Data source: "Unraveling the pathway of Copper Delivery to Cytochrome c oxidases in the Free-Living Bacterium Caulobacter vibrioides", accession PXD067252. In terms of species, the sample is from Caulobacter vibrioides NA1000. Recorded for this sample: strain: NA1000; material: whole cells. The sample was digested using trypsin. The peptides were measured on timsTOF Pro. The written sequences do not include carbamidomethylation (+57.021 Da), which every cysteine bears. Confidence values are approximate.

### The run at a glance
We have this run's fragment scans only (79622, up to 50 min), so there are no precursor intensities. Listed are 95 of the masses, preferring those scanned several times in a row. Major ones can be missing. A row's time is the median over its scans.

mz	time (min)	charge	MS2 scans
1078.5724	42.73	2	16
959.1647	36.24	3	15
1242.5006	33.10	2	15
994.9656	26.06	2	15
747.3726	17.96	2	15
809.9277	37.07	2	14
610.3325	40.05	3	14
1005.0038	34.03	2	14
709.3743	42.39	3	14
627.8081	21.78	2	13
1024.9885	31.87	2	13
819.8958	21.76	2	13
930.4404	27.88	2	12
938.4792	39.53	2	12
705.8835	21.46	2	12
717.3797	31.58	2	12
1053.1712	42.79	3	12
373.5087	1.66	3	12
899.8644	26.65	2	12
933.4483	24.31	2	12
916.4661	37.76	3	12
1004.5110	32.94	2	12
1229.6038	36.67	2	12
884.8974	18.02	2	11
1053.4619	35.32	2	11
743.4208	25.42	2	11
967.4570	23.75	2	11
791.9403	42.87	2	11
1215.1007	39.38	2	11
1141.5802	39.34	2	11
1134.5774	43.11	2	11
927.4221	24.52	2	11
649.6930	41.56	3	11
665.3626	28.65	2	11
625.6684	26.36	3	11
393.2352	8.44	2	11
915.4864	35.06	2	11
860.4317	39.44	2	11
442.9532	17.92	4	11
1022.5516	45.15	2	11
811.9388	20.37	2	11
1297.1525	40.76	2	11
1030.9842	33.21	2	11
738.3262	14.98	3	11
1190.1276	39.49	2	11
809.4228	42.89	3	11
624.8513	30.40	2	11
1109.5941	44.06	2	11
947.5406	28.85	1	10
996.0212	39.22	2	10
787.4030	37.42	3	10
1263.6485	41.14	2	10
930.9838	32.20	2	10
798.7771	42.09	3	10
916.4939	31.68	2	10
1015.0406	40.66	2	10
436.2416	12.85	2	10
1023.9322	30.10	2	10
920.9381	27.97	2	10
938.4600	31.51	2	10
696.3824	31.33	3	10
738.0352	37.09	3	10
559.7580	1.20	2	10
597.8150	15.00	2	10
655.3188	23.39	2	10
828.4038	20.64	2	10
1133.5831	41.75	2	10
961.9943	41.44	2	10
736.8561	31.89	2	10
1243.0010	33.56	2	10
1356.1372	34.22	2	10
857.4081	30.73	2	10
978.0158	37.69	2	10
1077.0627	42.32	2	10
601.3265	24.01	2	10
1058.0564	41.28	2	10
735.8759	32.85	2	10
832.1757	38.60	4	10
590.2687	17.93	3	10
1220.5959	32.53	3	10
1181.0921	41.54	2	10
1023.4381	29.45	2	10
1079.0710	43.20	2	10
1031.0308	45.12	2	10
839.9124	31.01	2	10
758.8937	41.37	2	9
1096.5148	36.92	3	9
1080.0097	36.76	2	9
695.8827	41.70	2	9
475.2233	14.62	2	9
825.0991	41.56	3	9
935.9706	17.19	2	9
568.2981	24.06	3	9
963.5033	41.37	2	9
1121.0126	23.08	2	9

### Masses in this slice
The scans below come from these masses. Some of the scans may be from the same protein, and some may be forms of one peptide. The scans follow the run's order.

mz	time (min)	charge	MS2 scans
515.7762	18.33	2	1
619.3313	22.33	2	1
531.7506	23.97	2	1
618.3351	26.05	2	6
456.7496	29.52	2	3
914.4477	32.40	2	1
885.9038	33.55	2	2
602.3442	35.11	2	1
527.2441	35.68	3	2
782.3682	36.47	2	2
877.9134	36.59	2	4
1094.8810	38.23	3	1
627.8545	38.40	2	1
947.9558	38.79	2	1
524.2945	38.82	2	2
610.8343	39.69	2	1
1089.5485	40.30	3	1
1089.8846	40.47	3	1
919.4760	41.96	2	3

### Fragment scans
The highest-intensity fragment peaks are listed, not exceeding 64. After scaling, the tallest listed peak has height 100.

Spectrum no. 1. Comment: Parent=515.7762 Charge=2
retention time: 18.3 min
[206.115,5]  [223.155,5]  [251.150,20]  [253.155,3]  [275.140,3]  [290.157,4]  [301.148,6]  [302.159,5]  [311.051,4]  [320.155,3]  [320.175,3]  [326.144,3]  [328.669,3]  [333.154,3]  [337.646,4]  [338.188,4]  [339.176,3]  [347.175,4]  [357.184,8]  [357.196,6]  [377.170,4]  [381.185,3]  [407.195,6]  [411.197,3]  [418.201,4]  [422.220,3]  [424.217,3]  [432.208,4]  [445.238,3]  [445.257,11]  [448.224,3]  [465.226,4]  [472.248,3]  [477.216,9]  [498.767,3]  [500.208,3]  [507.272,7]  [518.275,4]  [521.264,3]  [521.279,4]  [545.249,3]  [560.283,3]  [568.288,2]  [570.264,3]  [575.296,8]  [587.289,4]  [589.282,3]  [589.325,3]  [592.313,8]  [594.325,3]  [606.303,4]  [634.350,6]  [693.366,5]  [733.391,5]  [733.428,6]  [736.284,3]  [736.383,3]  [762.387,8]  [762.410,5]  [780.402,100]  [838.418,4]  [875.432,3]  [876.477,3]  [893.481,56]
Candidate peptides:
1. HLSTFAQAR: confident
Source protein: Tryptophan halogenase superfamily protein (CCNA_01831, A0A0H3C7I5)
Ion assignments:
| m/z | ion |
|---|---|
| 445.257 | y4 |
| 592.313 | y5 |
| 693.366 | y6 |
| 780.402 | y7 |
| 893.481 | y8 |
| 251.150 | b2 |
| 338.188 | b3 |
| 357.184 | y3-NH3 |
| 575.296 | y5-NH3 |
| 762.387 | y7-H2O |
| 320.175 | b3-H2O |
| 568.288 | b5-H2O |
| 838.418 | b8-H2O |
| 223.155 | a2 |
| 507.272 | prec-NH3^2+ |
| 407.195 | internal-STFA |

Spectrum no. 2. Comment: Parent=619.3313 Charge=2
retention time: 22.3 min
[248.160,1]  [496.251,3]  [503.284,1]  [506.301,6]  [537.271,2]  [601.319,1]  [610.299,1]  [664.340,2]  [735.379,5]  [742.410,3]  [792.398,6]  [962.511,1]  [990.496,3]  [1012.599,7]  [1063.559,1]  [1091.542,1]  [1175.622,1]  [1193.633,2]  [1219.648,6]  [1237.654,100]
Candidate peptides:
1. (pyro)-QDLRPAAGPTTK: confident
Source protein: Beta-barrel assembly machine (BAM) protein BamB (bamB, A0A0H3C8T6)
Ion assignments:
| m/z | ion |
|---|---|
| 248.160 | y2 |
| 503.284 | y5 |
| 742.410 | y8 |
| 506.301 | y10^2+ |
| 496.251 | b4 |
| 664.340 | b6 |
| 735.379 | b7 |
| 792.398 | b8 |
| 990.496 | b10 |
| 1091.542 | b11 |
| 537.271 | b11-H2O^2+ |
| 1063.559 | a11 |
| 1237.654 | prec |

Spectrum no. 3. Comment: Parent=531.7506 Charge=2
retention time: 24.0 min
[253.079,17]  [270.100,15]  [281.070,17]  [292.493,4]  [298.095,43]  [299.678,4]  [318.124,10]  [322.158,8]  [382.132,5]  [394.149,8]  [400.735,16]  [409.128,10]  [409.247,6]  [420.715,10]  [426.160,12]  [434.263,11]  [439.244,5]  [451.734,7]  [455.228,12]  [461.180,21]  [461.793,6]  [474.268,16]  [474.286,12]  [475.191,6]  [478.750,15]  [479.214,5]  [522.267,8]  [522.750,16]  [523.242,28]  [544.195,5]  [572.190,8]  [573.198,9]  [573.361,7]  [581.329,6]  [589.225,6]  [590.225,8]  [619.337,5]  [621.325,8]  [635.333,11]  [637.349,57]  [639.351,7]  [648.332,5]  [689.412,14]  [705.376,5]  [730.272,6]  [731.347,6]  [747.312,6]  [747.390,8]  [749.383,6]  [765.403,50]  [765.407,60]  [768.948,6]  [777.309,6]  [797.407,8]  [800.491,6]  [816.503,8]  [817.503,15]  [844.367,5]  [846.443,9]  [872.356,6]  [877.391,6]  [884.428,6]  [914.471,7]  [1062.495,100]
Candidate peptides:
1. CHQYWLR: confident
Source protein: Tryptophan halogenase superfamily protein (CCNA_01831, A0A0H3C7I5)
Ion assignments:
| m/z | ion |
|---|---|
| 474.286 | y3 |
| 637.349 | y4 |
| 765.403 | y5 |
| 451.734 | y6^2+ |
| 298.095 | b2 |
| 426.160 | b3 |
| 589.225 | b4 |
| 619.337 | y4-H2O |
| 409.128 | b3-NH3 |
| 572.190 | b4-NH3 |
| 270.100 | a2 |
| 522.750 | prec-H2O^2+ |
| 523.242 | prec-NH3^2+ |
| 1062.495 | prec |

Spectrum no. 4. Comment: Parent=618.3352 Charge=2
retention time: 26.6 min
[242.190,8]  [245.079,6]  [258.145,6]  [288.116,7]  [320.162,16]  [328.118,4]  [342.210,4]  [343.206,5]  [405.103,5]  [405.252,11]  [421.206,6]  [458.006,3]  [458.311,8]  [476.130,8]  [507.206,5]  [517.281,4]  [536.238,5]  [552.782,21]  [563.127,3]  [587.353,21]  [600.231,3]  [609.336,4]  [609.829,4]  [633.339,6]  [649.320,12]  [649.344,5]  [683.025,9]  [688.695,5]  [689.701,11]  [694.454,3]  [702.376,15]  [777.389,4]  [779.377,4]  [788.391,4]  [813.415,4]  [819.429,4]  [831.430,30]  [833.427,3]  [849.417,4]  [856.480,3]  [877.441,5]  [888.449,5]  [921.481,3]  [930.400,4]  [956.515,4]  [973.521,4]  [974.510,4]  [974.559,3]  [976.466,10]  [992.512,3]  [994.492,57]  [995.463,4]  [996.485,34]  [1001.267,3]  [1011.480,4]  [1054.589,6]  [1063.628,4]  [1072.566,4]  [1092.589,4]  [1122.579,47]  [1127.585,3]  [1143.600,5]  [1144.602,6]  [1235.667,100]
Candidate peptides: unidentified

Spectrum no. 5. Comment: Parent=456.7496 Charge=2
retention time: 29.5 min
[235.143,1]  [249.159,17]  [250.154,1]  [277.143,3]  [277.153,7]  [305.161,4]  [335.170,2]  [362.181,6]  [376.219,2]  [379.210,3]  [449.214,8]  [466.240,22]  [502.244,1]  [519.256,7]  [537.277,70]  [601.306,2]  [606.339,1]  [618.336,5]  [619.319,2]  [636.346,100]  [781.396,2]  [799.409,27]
Candidate peptides:
1. LYVASGFR: confident
Source protein: Beta-barrel assembly machine (BAM) protein BamB (bamB, A0A0H3C8T6)
Ion assignments:
| m/z | ion |
|---|---|
| 379.210 | y3 |
| 466.240 | y4 |
| 537.277 | y5 |
| 636.346 | y6 |
| 799.409 | y7 |
| 277.153 | b2 |
| 376.219 | b3 |
| 305.161 | y2-NH3 |
| 362.181 | y3-NH3 |
| 449.214 | y4-NH3 |
| 618.336 | y6-H2O |
| 619.319 | y6-NH3 |
| 781.396 | y7-H2O |
| 249.159 | a2 |

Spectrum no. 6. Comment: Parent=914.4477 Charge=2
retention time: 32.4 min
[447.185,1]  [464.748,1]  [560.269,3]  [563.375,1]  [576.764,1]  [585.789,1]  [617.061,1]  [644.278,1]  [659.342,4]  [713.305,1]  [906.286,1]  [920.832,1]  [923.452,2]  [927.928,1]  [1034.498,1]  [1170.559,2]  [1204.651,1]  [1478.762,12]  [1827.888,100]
Candidate peptides:
1. AYDPLVHVQSDDEIAR: fairly confident
Source protein: Tryptophan halogenase superfamily protein (CCNA_01831, A0A0H3C7I5)
Ion assignments:
| m/z | ion |
|---|---|
| 1478.762 | y13 |
| 447.185 | b4 |
| 560.269 | b5 |
| 659.342 | b6 |
| 576.764 | y10-NH3^2+ |
| 1827.888 | prec |

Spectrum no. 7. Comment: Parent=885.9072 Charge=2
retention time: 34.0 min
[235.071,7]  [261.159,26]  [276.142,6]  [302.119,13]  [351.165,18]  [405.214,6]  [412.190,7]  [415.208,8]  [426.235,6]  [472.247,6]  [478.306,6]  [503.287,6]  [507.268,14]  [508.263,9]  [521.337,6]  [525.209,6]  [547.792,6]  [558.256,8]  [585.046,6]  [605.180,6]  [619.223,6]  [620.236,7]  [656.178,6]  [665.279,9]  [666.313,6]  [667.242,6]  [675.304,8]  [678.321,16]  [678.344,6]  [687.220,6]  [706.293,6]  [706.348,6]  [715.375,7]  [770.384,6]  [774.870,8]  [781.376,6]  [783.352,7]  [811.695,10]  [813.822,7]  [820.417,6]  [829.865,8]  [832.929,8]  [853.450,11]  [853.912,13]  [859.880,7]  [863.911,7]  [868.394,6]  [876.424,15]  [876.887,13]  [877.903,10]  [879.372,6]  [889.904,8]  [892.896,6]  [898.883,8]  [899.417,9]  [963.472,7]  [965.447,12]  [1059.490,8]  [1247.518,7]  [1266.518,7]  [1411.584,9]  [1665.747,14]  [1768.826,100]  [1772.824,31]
Candidate peptides:
1. IFVM(ox)DGEADVVAM(ox)DAR: fairly confident
Source protein: Beta-barrel assembly machine (BAM) protein BamB (bamB, A0A0H3C8T6)
Ion assignments:
| m/z | ion |
|---|---|
| 678.321 | y6 |
| 963.472 | y9 |
| 1411.584 | y13 |
| 706.293 | y13^2+ |
| 261.159 | b2 |
| 507.268 | b4 |
| 1247.518 | y12-NH3 |
| 876.887 | prec-H2O^2+ |

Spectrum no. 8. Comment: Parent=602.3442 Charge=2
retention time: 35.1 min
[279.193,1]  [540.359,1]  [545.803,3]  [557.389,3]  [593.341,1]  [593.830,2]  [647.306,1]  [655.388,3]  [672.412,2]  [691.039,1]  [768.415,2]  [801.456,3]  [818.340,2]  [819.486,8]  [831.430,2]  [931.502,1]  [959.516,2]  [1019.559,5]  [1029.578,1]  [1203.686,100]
Candidate peptides:
1. LAAEFDLIRR: confident
Source protein: BMFP membrane fusogenic protein (CCNA_00526, A0A0H3C618)
Ion assignments:
| m/z | ion |
|---|---|
| 557.389 | y4 |
| 672.412 | y5 |
| 819.486 | y6 |
| 1019.559 | y8 |
| 545.803 | y9^2+ |
| 647.306 | b6 |
| 1029.578 | b9 |
| 540.359 | y4-NH3 |
| 655.388 | y5-NH3 |
| 931.502 | y7-NH3 |
| 593.341 | prec-H2O^2+ |
| 593.830 | prec-NH3^2+ |
| 1203.686 | prec |

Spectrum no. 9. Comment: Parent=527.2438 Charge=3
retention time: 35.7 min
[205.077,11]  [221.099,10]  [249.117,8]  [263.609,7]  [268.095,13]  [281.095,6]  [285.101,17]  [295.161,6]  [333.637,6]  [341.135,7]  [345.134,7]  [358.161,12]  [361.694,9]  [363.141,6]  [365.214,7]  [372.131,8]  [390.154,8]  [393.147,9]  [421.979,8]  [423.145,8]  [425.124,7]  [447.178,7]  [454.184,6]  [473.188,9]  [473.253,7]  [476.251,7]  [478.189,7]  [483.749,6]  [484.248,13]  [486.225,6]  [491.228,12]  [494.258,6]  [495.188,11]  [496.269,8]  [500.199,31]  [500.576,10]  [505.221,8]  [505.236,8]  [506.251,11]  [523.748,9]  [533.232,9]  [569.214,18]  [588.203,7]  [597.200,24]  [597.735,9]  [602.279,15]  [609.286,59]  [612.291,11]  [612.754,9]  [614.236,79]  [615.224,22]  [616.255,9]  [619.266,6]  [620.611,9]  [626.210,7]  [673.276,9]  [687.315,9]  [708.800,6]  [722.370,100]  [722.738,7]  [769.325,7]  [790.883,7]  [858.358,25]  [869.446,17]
Candidate peptides:
1. M(ox)HSQNPFLDEFAK: confident
Source protein: BMFP membrane fusogenic protein (CCNA_00526, A0A0H3C618)
Ion assignments:
| m/z | ion |
|---|---|
| 365.214 | y3 |
| 494.258 | y4 |
| 609.286 | y5 |
| 722.370 | y6 |
| 361.694 | y6^2+ |
| 869.446 | y7 |
| 483.749 | y8^2+ |
| 285.101 | b2 |
| 372.131 | b3 |
| 500.199 | b4 |
| 614.236 | b5 |
| 858.358 | b7 |
| 486.225 | b8^2+ |
| 476.251 | y4-H2O |
| 597.200 | b5-NH3 |
| 673.276 | b11-NH3^2+ |
| 708.800 | b12-NH3^2+ |
| 358.161 | internal-LDE |
| 602.279 | internal-PFLDE |

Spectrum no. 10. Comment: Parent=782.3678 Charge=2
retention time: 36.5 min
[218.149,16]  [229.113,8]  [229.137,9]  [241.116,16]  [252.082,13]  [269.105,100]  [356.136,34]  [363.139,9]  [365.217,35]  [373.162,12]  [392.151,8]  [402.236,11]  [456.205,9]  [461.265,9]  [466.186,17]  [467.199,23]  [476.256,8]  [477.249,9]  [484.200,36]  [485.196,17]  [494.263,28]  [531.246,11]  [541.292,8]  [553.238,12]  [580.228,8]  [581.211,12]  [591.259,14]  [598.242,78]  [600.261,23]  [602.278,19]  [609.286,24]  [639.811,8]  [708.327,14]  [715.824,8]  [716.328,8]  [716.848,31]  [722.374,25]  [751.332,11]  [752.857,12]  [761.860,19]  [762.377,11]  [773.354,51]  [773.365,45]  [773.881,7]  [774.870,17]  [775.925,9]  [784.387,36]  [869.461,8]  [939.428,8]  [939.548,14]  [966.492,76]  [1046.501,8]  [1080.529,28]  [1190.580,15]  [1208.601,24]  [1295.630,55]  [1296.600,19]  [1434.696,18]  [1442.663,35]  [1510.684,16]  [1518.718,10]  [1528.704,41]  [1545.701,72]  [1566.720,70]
Relative to scan 9, the neutral mass is about 15.99 Da lighter. Recurring here: scan 9's y3, y4, y5 and y6. Shifted by that mass: that scan's b2 to 269.105, b3 to 356.136, b4 to 484.200, b5 to 598.242.
Candidate peptides:
1. MHSQNPFLDEFAK: confident
Source protein: BMFP membrane fusogenic protein (CCNA_00526, A0A0H3C618)
Ion assignments:
| m/z | ion |
|---|---|
| 218.149 | y2 |
| 365.217 | y3 |
| 494.263 | y4 |
| 609.286 | y5 |
| 722.374 | y6 |
| 966.492 | y8 |
| 1080.529 | y9 |
| 1208.601 | y10 |
| 1295.630 | y11 |
| 716.848 | y12^2+ |
| 269.105 | b2 |
| 356.136 | b3 |
| 484.200 | b4 |
| 598.242 | b5 |
| 600.261 | b10^2+ |
| 476.256 | y4-H2O |
| 1190.580 | y10-H2O |
| 639.811 | y11-NH3^2+ |
| 708.327 | y12-NH3^2+ |
| 466.186 | b4-H2O |
| 580.228 | b5-H2O |
| 581.211 | b5-NH3 |
| 591.259 | b10-H2O^2+ |
| 241.116 | a2 |
| 456.205 | a4 |
| 773.365 | prec-H2O^2+ |
| 467.199 | internal-HSQN |
| 602.278 | internal-PFLDE |

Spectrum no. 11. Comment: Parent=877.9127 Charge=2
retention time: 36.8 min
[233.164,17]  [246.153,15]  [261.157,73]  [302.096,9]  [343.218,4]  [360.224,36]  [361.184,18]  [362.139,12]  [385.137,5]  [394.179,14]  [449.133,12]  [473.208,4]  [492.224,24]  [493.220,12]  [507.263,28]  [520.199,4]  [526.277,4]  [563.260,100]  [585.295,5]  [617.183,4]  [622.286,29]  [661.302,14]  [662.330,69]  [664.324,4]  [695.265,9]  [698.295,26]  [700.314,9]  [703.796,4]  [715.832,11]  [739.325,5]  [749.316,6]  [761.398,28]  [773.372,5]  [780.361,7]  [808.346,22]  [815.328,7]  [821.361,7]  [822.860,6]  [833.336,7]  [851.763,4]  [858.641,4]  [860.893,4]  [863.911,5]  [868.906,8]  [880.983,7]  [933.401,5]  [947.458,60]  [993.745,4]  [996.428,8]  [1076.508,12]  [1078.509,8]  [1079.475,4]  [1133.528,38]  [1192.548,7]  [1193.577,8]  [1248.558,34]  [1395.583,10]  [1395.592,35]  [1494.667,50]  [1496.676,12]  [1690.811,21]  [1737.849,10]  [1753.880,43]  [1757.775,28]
Compared with scan 7, the neutral mass is about 15.99 Da lighter. Recurring here: that scan's b2 and b4. Moved by the same mass, divided by the ion's charge: scan 7's y6 to 662.330, y13 to 1395.592, y13^2+ to 698.295.
Candidate peptides:
1. IFVM(ox)DGEADVVAMDAR: confident
Source protein: Beta-barrel assembly machine (BAM) protein BamB (bamB, A0A0H3C8T6)
Ion assignments:
| m/z | ion |
|---|---|
| 246.153 | y2 |
| 361.184 | y3 |
| 492.224 | y4 |
| 563.260 | y5 |
| 662.330 | y6 |
| 761.398 | y7 |
| 947.458 | y9 |
| 1076.508 | y10 |
| 1133.528 | y11 |
| 1248.558 | y12 |
| 1395.592 | y13 |
| 698.295 | y13^2+ |
| 1494.667 | y14 |
| 821.361 | y15^2+ |
| 261.157 | b2 |
| 360.224 | b3 |
| 507.263 | b4 |
| 622.286 | b5 |
| 808.346 | b7 |
| 1192.548 | b11 |
| 739.325 | y14-NH3^2+ |
| 661.302 | b6-H2O |
| 233.164 | a2 |
| 780.361 | a7 |
| 868.906 | prec-H2O^2+ |
| 302.096 | internal-DGE |
| 362.139 | internal-VM(ox)D |
| 394.179 | internal-FVM(ox) |
| 449.133 | internal-M(ox)DGE |

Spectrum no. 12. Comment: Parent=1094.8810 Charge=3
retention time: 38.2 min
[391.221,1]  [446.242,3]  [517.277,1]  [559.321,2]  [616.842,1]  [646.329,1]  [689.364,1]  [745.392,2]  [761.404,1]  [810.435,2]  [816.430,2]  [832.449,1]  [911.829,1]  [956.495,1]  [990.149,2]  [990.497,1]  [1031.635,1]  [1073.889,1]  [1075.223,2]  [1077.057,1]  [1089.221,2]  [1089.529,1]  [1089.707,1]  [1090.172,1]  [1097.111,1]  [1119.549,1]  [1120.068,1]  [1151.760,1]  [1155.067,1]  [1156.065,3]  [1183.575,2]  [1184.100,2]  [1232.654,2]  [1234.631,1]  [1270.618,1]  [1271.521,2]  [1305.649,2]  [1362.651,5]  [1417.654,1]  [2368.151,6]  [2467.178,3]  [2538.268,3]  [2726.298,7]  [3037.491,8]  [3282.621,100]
Candidate peptides:
1. FVAQIDAATGAM(ox)GWTQPTSTPIHAAPTVVDGR: fairly confident
Source protein: Beta-barrel assembly machine (BAM) protein BamB (bamB, A0A0H3C8T6)
Ion assignments:
| m/z | ion |
|---|---|
| 1232.654 | y12 |
| 616.842 | y12^2+ |
| 761.404 | y15^2+ |
| 1119.549 | y21^2+ |
| 1155.067 | y22^2+ |
| 1183.575 | y23^2+ |
| 2467.178 | y24 |
| 2538.268 | y25 |
| 1362.651 | y27^2+ |
| 446.242 | b4 |
| 559.321 | b5 |
| 745.392 | b7 |
| 816.430 | b8 |
| 1270.618 | b25^2+ |
| 956.495 | b10-H2O |
| 1417.654 | b14-H2O |
| 1089.221 | prec-NH3^3+ |
| 3282.621 | prec |

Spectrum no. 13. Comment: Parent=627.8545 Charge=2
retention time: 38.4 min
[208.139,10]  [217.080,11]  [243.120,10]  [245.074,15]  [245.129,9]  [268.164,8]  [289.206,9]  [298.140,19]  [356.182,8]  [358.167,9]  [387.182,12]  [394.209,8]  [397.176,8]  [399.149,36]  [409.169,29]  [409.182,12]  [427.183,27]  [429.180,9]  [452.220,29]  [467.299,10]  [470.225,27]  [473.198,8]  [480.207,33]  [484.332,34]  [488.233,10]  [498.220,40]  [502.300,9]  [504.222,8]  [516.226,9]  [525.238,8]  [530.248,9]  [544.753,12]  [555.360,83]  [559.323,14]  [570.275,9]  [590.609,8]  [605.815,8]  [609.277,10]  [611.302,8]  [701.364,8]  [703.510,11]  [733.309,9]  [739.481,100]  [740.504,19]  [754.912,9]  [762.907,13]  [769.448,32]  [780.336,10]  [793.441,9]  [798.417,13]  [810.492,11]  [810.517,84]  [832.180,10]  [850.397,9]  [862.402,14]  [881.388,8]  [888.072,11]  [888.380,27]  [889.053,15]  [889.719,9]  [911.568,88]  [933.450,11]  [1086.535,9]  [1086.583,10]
Candidate peptides:
1. EDVTALAAPVLR: confident
Source protein: AAA-family ATPase (CCNA_02917, A0A0H3CBU4)
Ion assignments:
| m/z | ion |
|---|---|
| 484.332 | y4 |
| 555.360 | y5 |
| 739.481 | y7 |
| 810.517 | y8 |
| 911.568 | y9 |
| 245.074 | b2 |
| 516.226 | b5 |
| 467.299 | y4-NH3 |
| 427.183 | b4-H2O |
| 498.220 | b5-H2O |
| 611.302 | b6-H2O |
| 217.080 | a2 |
| 488.233 | a5 |
| 268.164 | internal-APV |

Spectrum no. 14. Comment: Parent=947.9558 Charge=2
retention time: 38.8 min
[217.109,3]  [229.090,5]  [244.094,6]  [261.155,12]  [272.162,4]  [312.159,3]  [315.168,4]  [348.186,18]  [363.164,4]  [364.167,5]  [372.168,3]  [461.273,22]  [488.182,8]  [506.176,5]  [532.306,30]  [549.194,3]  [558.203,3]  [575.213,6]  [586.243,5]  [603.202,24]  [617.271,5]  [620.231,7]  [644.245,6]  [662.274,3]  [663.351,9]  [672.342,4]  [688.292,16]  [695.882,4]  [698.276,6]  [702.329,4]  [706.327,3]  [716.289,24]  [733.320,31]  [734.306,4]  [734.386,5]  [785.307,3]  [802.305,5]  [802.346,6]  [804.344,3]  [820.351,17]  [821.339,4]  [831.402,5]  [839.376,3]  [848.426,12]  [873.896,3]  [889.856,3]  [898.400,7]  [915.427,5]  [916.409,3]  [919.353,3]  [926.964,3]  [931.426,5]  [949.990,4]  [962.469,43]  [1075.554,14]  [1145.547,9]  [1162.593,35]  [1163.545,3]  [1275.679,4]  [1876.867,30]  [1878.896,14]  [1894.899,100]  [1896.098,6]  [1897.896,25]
Candidate peptides:
1. AGDFDNLSINNAMALSNK: confident
Source protein: Tryptophan halogenase superfamily protein (CCNA_01831, A0A0H3C7I5)
Ion assignments:
| m/z | ion |
|---|---|
| 261.155 | y2 |
| 348.186 | y3 |
| 461.273 | y4 |
| 532.306 | y5 |
| 663.351 | y6 |
| 734.386 | y7 |
| 848.426 | y8 |
| 962.469 | y9 |
| 1075.554 | y10 |
| 1162.593 | y11 |
| 1275.679 | y12 |
| 244.094 | b3 |
| 620.231 | b6 |
| 733.320 | b7 |
| 820.351 | b8 |
| 831.402 | y8-NH3 |
| 1145.547 | y11-NH3 |
| 488.182 | b5-H2O |
| 603.202 | b6-NH3 |
| 716.289 | b7-NH3 |
| 802.346 | b8-H2O |
| 915.427 | b9-H2O |
| 916.409 | b9-NH3 |
| 1894.899 | prec |
| 272.162 | internal-ALS |
| 315.168 | internal-NLS |

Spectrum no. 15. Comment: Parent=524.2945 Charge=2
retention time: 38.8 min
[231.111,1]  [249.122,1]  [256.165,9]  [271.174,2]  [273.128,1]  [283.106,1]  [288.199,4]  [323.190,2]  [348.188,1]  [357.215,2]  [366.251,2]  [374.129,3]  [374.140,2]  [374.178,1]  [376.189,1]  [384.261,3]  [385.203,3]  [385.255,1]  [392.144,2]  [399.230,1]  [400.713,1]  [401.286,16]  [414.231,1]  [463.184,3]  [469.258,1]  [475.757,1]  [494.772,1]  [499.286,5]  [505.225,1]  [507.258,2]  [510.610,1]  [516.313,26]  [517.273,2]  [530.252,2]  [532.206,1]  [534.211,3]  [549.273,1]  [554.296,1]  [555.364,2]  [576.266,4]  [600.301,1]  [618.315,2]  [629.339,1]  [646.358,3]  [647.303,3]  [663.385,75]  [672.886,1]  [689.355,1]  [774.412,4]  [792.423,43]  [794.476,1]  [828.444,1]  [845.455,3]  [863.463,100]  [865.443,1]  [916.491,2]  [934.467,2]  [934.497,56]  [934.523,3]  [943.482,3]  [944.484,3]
Compared with scan 8, the neutral mass is about 156.10 Da lighter. Shared peaks include scan 8's b6. Moved by the same mass: that scan's y4 to 401.286 (y3 here), y5 to 516.313 (y4 here), y6 to 663.385 (y5 here), y8 to 863.463 (y7 here).
Candidate peptides:
1. LAAEFDLIR: confident
Source protein: BMFP membrane fusogenic protein (CCNA_00526, A0A0H3C618)
Ion assignments:
| m/z | ion |
|---|---|
| 288.199 | y2 |
| 401.286 | y3 |
| 516.313 | y4 |
| 663.385 | y5 |
| 792.423 | y6 |
| 863.463 | y7 |
| 934.497 | y8 |
| 256.165 | b3 |
| 385.203 | b4 |
| 647.303 | b6 |
| 271.174 | y2-NH3 |
| 384.261 | y3-NH3 |
| 499.286 | y4-NH3 |
| 646.358 | y5-NH3 |
| 323.190 | y5-H2O^2+ |
| 774.412 | y6-H2O |
| 845.455 | y7-H2O |
| 916.491 | y8-H2O |
| 357.215 | a4 |
| 376.189 | internal-FDL |
| 392.144 | internal-EFD |
| 463.184 | internal-AEFD |
| 505.225 | internal-EFDL |

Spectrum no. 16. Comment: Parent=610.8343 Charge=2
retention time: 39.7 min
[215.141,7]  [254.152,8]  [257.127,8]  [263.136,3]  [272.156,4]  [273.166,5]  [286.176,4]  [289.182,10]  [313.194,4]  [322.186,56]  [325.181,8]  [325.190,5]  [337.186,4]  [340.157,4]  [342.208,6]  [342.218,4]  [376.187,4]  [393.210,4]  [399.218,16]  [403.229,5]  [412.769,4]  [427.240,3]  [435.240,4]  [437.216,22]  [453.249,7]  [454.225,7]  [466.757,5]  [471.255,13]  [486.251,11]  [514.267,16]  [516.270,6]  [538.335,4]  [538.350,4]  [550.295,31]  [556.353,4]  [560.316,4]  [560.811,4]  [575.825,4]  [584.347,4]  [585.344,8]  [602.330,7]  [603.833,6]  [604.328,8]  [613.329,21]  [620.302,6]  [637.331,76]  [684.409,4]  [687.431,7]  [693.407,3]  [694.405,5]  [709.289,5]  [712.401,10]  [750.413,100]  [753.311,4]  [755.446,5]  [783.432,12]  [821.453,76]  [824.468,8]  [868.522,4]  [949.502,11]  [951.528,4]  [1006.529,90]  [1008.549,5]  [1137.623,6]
Candidate peptides:
1. TLGQALSLDFR: confident
Source protein: AAA-family ATPase (CCNA_02917, A0A0H3CBU4)
Ion assignments:
| m/z | ion |
|---|---|
| 322.186 | y2 |
| 437.216 | y3 |
| 550.295 | y4 |
| 637.331 | y5 |
| 750.413 | y6 |
| 821.453 | y7 |
| 949.502 | y8 |
| 1006.529 | y9 |
| 560.316 | y10^2+ |
| 215.141 | b2 |
| 272.156 | b3 |
| 471.255 | b5 |
| 584.347 | b6 |
| 620.302 | y5-NH3 |
| 254.152 | b3-H2O |
| 453.249 | b5-H2O |
| 454.225 | b5-NH3 |
| 602.330 | prec-NH3^2+ |
| 376.187 | internal-LDF |

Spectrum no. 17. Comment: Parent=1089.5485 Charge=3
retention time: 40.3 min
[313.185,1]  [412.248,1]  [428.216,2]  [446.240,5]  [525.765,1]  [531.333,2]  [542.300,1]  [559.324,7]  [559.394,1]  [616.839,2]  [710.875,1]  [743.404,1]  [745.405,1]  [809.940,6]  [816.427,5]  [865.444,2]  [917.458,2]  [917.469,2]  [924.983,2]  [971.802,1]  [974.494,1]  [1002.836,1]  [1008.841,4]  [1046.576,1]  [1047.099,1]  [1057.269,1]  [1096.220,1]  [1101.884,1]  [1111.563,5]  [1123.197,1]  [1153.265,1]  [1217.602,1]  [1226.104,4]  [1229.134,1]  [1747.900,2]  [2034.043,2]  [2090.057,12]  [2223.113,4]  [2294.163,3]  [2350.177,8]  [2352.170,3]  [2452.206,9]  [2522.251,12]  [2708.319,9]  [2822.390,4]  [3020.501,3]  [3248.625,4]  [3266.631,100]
Relative to scan 12, this peptide measures about 16.00 Da lighter. The peaks in common include that scan's b4, b5, b8 and y12^2+. Moved by the same mass, divided by the ion's charge: that scan's y21^2+ to 1111.563, y25 to 2522.251.
Candidate peptides:
1. FVAQIDAATGAMGWTQPTSTPIHAAPTVVDGR: fairly confident
Source protein: Beta-barrel assembly machine (BAM) protein BamB (bamB, A0A0H3C8T6)
Ion assignments:
| m/z | ion |
|---|---|
| 743.404 | y7 |
| 616.839 | y12^2+ |
| 710.875 | y14^2+ |
| 809.940 | y16^2+ |
| 2034.043 | y19 |
| 1111.563 | y21^2+ |
| 2350.177 | y23 |
| 1226.104 | y24^2+ |
| 2522.251 | y25 |
| 2708.319 | y27 |
| 3020.501 | y30 |
| 446.240 | b4 |
| 559.324 | b5 |
| 816.427 | b8 |
| 917.469 | b9 |
| 974.494 | b10 |
| 865.444 | y17-NH3^2+ |
| 1217.602 | y24-NH3^2+ |
| 542.300 | b5-NH3 |
| 531.333 | a5 |
| 3266.631 | prec |
| 313.185 | internal-AQI |
| 428.216 | internal-AQID |

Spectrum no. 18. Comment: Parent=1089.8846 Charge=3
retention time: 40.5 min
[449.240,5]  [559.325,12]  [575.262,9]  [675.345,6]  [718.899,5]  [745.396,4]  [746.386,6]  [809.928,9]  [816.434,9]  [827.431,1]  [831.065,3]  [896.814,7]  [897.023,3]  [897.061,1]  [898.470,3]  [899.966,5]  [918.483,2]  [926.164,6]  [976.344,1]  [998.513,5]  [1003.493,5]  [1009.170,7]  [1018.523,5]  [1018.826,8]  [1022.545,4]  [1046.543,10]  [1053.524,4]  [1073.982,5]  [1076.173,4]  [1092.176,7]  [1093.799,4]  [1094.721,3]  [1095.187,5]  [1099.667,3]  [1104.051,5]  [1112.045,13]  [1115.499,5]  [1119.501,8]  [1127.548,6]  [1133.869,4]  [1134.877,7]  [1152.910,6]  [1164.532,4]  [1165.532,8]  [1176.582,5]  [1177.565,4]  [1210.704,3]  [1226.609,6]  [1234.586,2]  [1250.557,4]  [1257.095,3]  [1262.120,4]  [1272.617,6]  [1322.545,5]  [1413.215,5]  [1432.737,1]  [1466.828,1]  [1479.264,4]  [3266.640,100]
Candidate peptides:
1. FVAQIDAATGAMGWTQ(deam)PTSTPIHAAPTVVDGR: tentative
Source protein: Beta-barrel assembly machine (BAM) protein BamB (bamB, A0A0H3C8T6), if the peptide is right
Ion assignments:
| m/z | ion |
|---|---|
| 1022.545 | y10 |
| 809.928 | y16^2+ |
| 1046.543 | y20^2+ |
| 1112.045 | y21^2+ |
| 1226.609 | y24^2+ |
| 1262.120 | y25^2+ |
| 559.325 | b5 |
| 745.396 | b7 |
| 816.434 | b8 |
| 1176.582 | b12 |

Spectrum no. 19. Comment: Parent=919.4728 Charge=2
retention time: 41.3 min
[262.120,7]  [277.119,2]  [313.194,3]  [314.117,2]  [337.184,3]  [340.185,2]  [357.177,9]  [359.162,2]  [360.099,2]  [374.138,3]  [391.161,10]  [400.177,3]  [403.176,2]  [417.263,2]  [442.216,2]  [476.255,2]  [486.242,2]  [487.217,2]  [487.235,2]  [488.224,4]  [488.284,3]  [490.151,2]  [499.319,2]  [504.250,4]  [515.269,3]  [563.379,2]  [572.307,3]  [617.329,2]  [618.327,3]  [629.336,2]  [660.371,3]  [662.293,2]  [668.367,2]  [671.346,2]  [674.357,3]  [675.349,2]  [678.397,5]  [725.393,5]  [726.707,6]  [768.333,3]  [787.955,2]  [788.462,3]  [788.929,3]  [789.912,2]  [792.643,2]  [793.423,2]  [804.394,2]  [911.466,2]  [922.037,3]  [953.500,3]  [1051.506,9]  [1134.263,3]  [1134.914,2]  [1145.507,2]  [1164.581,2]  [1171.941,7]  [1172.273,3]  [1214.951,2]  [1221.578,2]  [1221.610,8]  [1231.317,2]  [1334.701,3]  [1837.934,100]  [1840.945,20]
Candidate peptides:
1. FNELLGLEEDDFLRK: confident
Source protein: Tryptophan halogenase superfamily protein (CCNA_01831, A0A0H3C7I5)
Ion assignments:
| m/z | ion |
|---|---|
| 678.397 | y5 |
| 793.423 | y6 |
| 1051.506 | y8 |
| 1164.581 | y9 |
| 1221.610 | y10 |
| 1334.701 | y11 |
| 788.929 | y13^2+ |
| 262.120 | b2 |
| 391.161 | b3 |
| 504.250 | b4 |
| 617.329 | b5 |
| 674.357 | b6 |
| 660.371 | y5-H2O |
| 374.138 | b3-NH3 |
| 486.242 | b4-H2O |
| 487.217 | b4-NH3 |
| 476.255 | a4 |
| 1837.934 | prec |
| 357.177 | internal-NEL |
| 417.263 | internal-FLR |

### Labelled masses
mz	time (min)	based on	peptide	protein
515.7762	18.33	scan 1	HLSTFAQAR	Tryptophan halogenase superfamily protein (A0A0H3C7I5)
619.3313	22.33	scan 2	(pyro)-QDLRPAAGPTTK	bamB
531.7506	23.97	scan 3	CHQYWLR	Tryptophan halogenase superfamily protein (A0A0H3C7I5)
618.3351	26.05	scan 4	unknown	-
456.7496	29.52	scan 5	LYVASGFR	bamB
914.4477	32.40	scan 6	AYDPLVHVQSDDEIAR	Tryptophan halogenase superfamily protein (A0A0H3C7I5)
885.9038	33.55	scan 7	IFVM(ox)DGEADVVAM(ox)DAR	bamB
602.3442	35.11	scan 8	LAAEFDLIRR	BMFP membrane fusogenic protein (A0A0H3C618)
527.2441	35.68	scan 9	M(ox)HSQNPFLDEFAK	BMFP membrane fusogenic protein (A0A0H3C618)
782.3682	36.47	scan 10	MHSQNPFLDEFAK	BMFP membrane fusogenic protein (A0A0H3C618)
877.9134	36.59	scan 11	IFVM(ox)DGEADVVAMDAR	bamB
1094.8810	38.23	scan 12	FVAQIDAATGAM(ox)GWTQPTSTPIHAAPTVVDGR	bamB
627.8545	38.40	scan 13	EDVTALAAPVLR	AAA-family ATPase (A0A0H3CBU4)
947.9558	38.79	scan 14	AGDFDNLSINNAMALSNK	Tryptophan halogenase superfamily protein (A0A0H3C7I5)
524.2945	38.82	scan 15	LAAEFDLIR	BMFP membrane fusogenic protein (A0A0H3C618)
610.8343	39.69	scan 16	TLGQALSLDFR	AAA-family ATPase (A0A0H3CBU4)
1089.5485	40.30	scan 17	FVAQIDAATGAMGWTQPTSTPIHAAPTVVDGR	bamB
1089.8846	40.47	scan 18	FVAQIDAATGAMGWTQ(deam)PTSTPIHAAPTVVDGR (only a guess)	bamB, if the peptide is right
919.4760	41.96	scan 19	FNELLGLEEDDFLRK	Tryptophan halogenase superfamily protein (A0A0H3C7I5)

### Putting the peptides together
- Scans 1, 3, 6, 14 and 19: 5 peptides of Tryptophan halogenase superfamily protein (CCNA_01831, A0A0H3C7I5). These scans cover residues 57-71, 108-114, 121-138, 168-176 and 454-469 of its 507 residues.
- Scans 2, 5, 7, 11, 12 and 17: 4 peptides of Beta-barrel assembly machine (BAM) protein BamB (bamB, A0A0H3C8T6). These scans cover residues 131-146, 154-165 and 193-232 of its 476 residues. Scan 18 may belong here too.
- Scans 8, 9, 10 and 15: 3 peptides of BMFP membrane fusogenic protein (CCNA_00526, A0A0H3C618). These scans cover residues 1-13 and 40-49 of its 85 residues.
- Scans 13 and 16: 2 peptides of AAA-family ATPase (CCNA_02917, A0A0H3CBU4). These scans cover residues 66-76 and 291-302 of its 335 residues.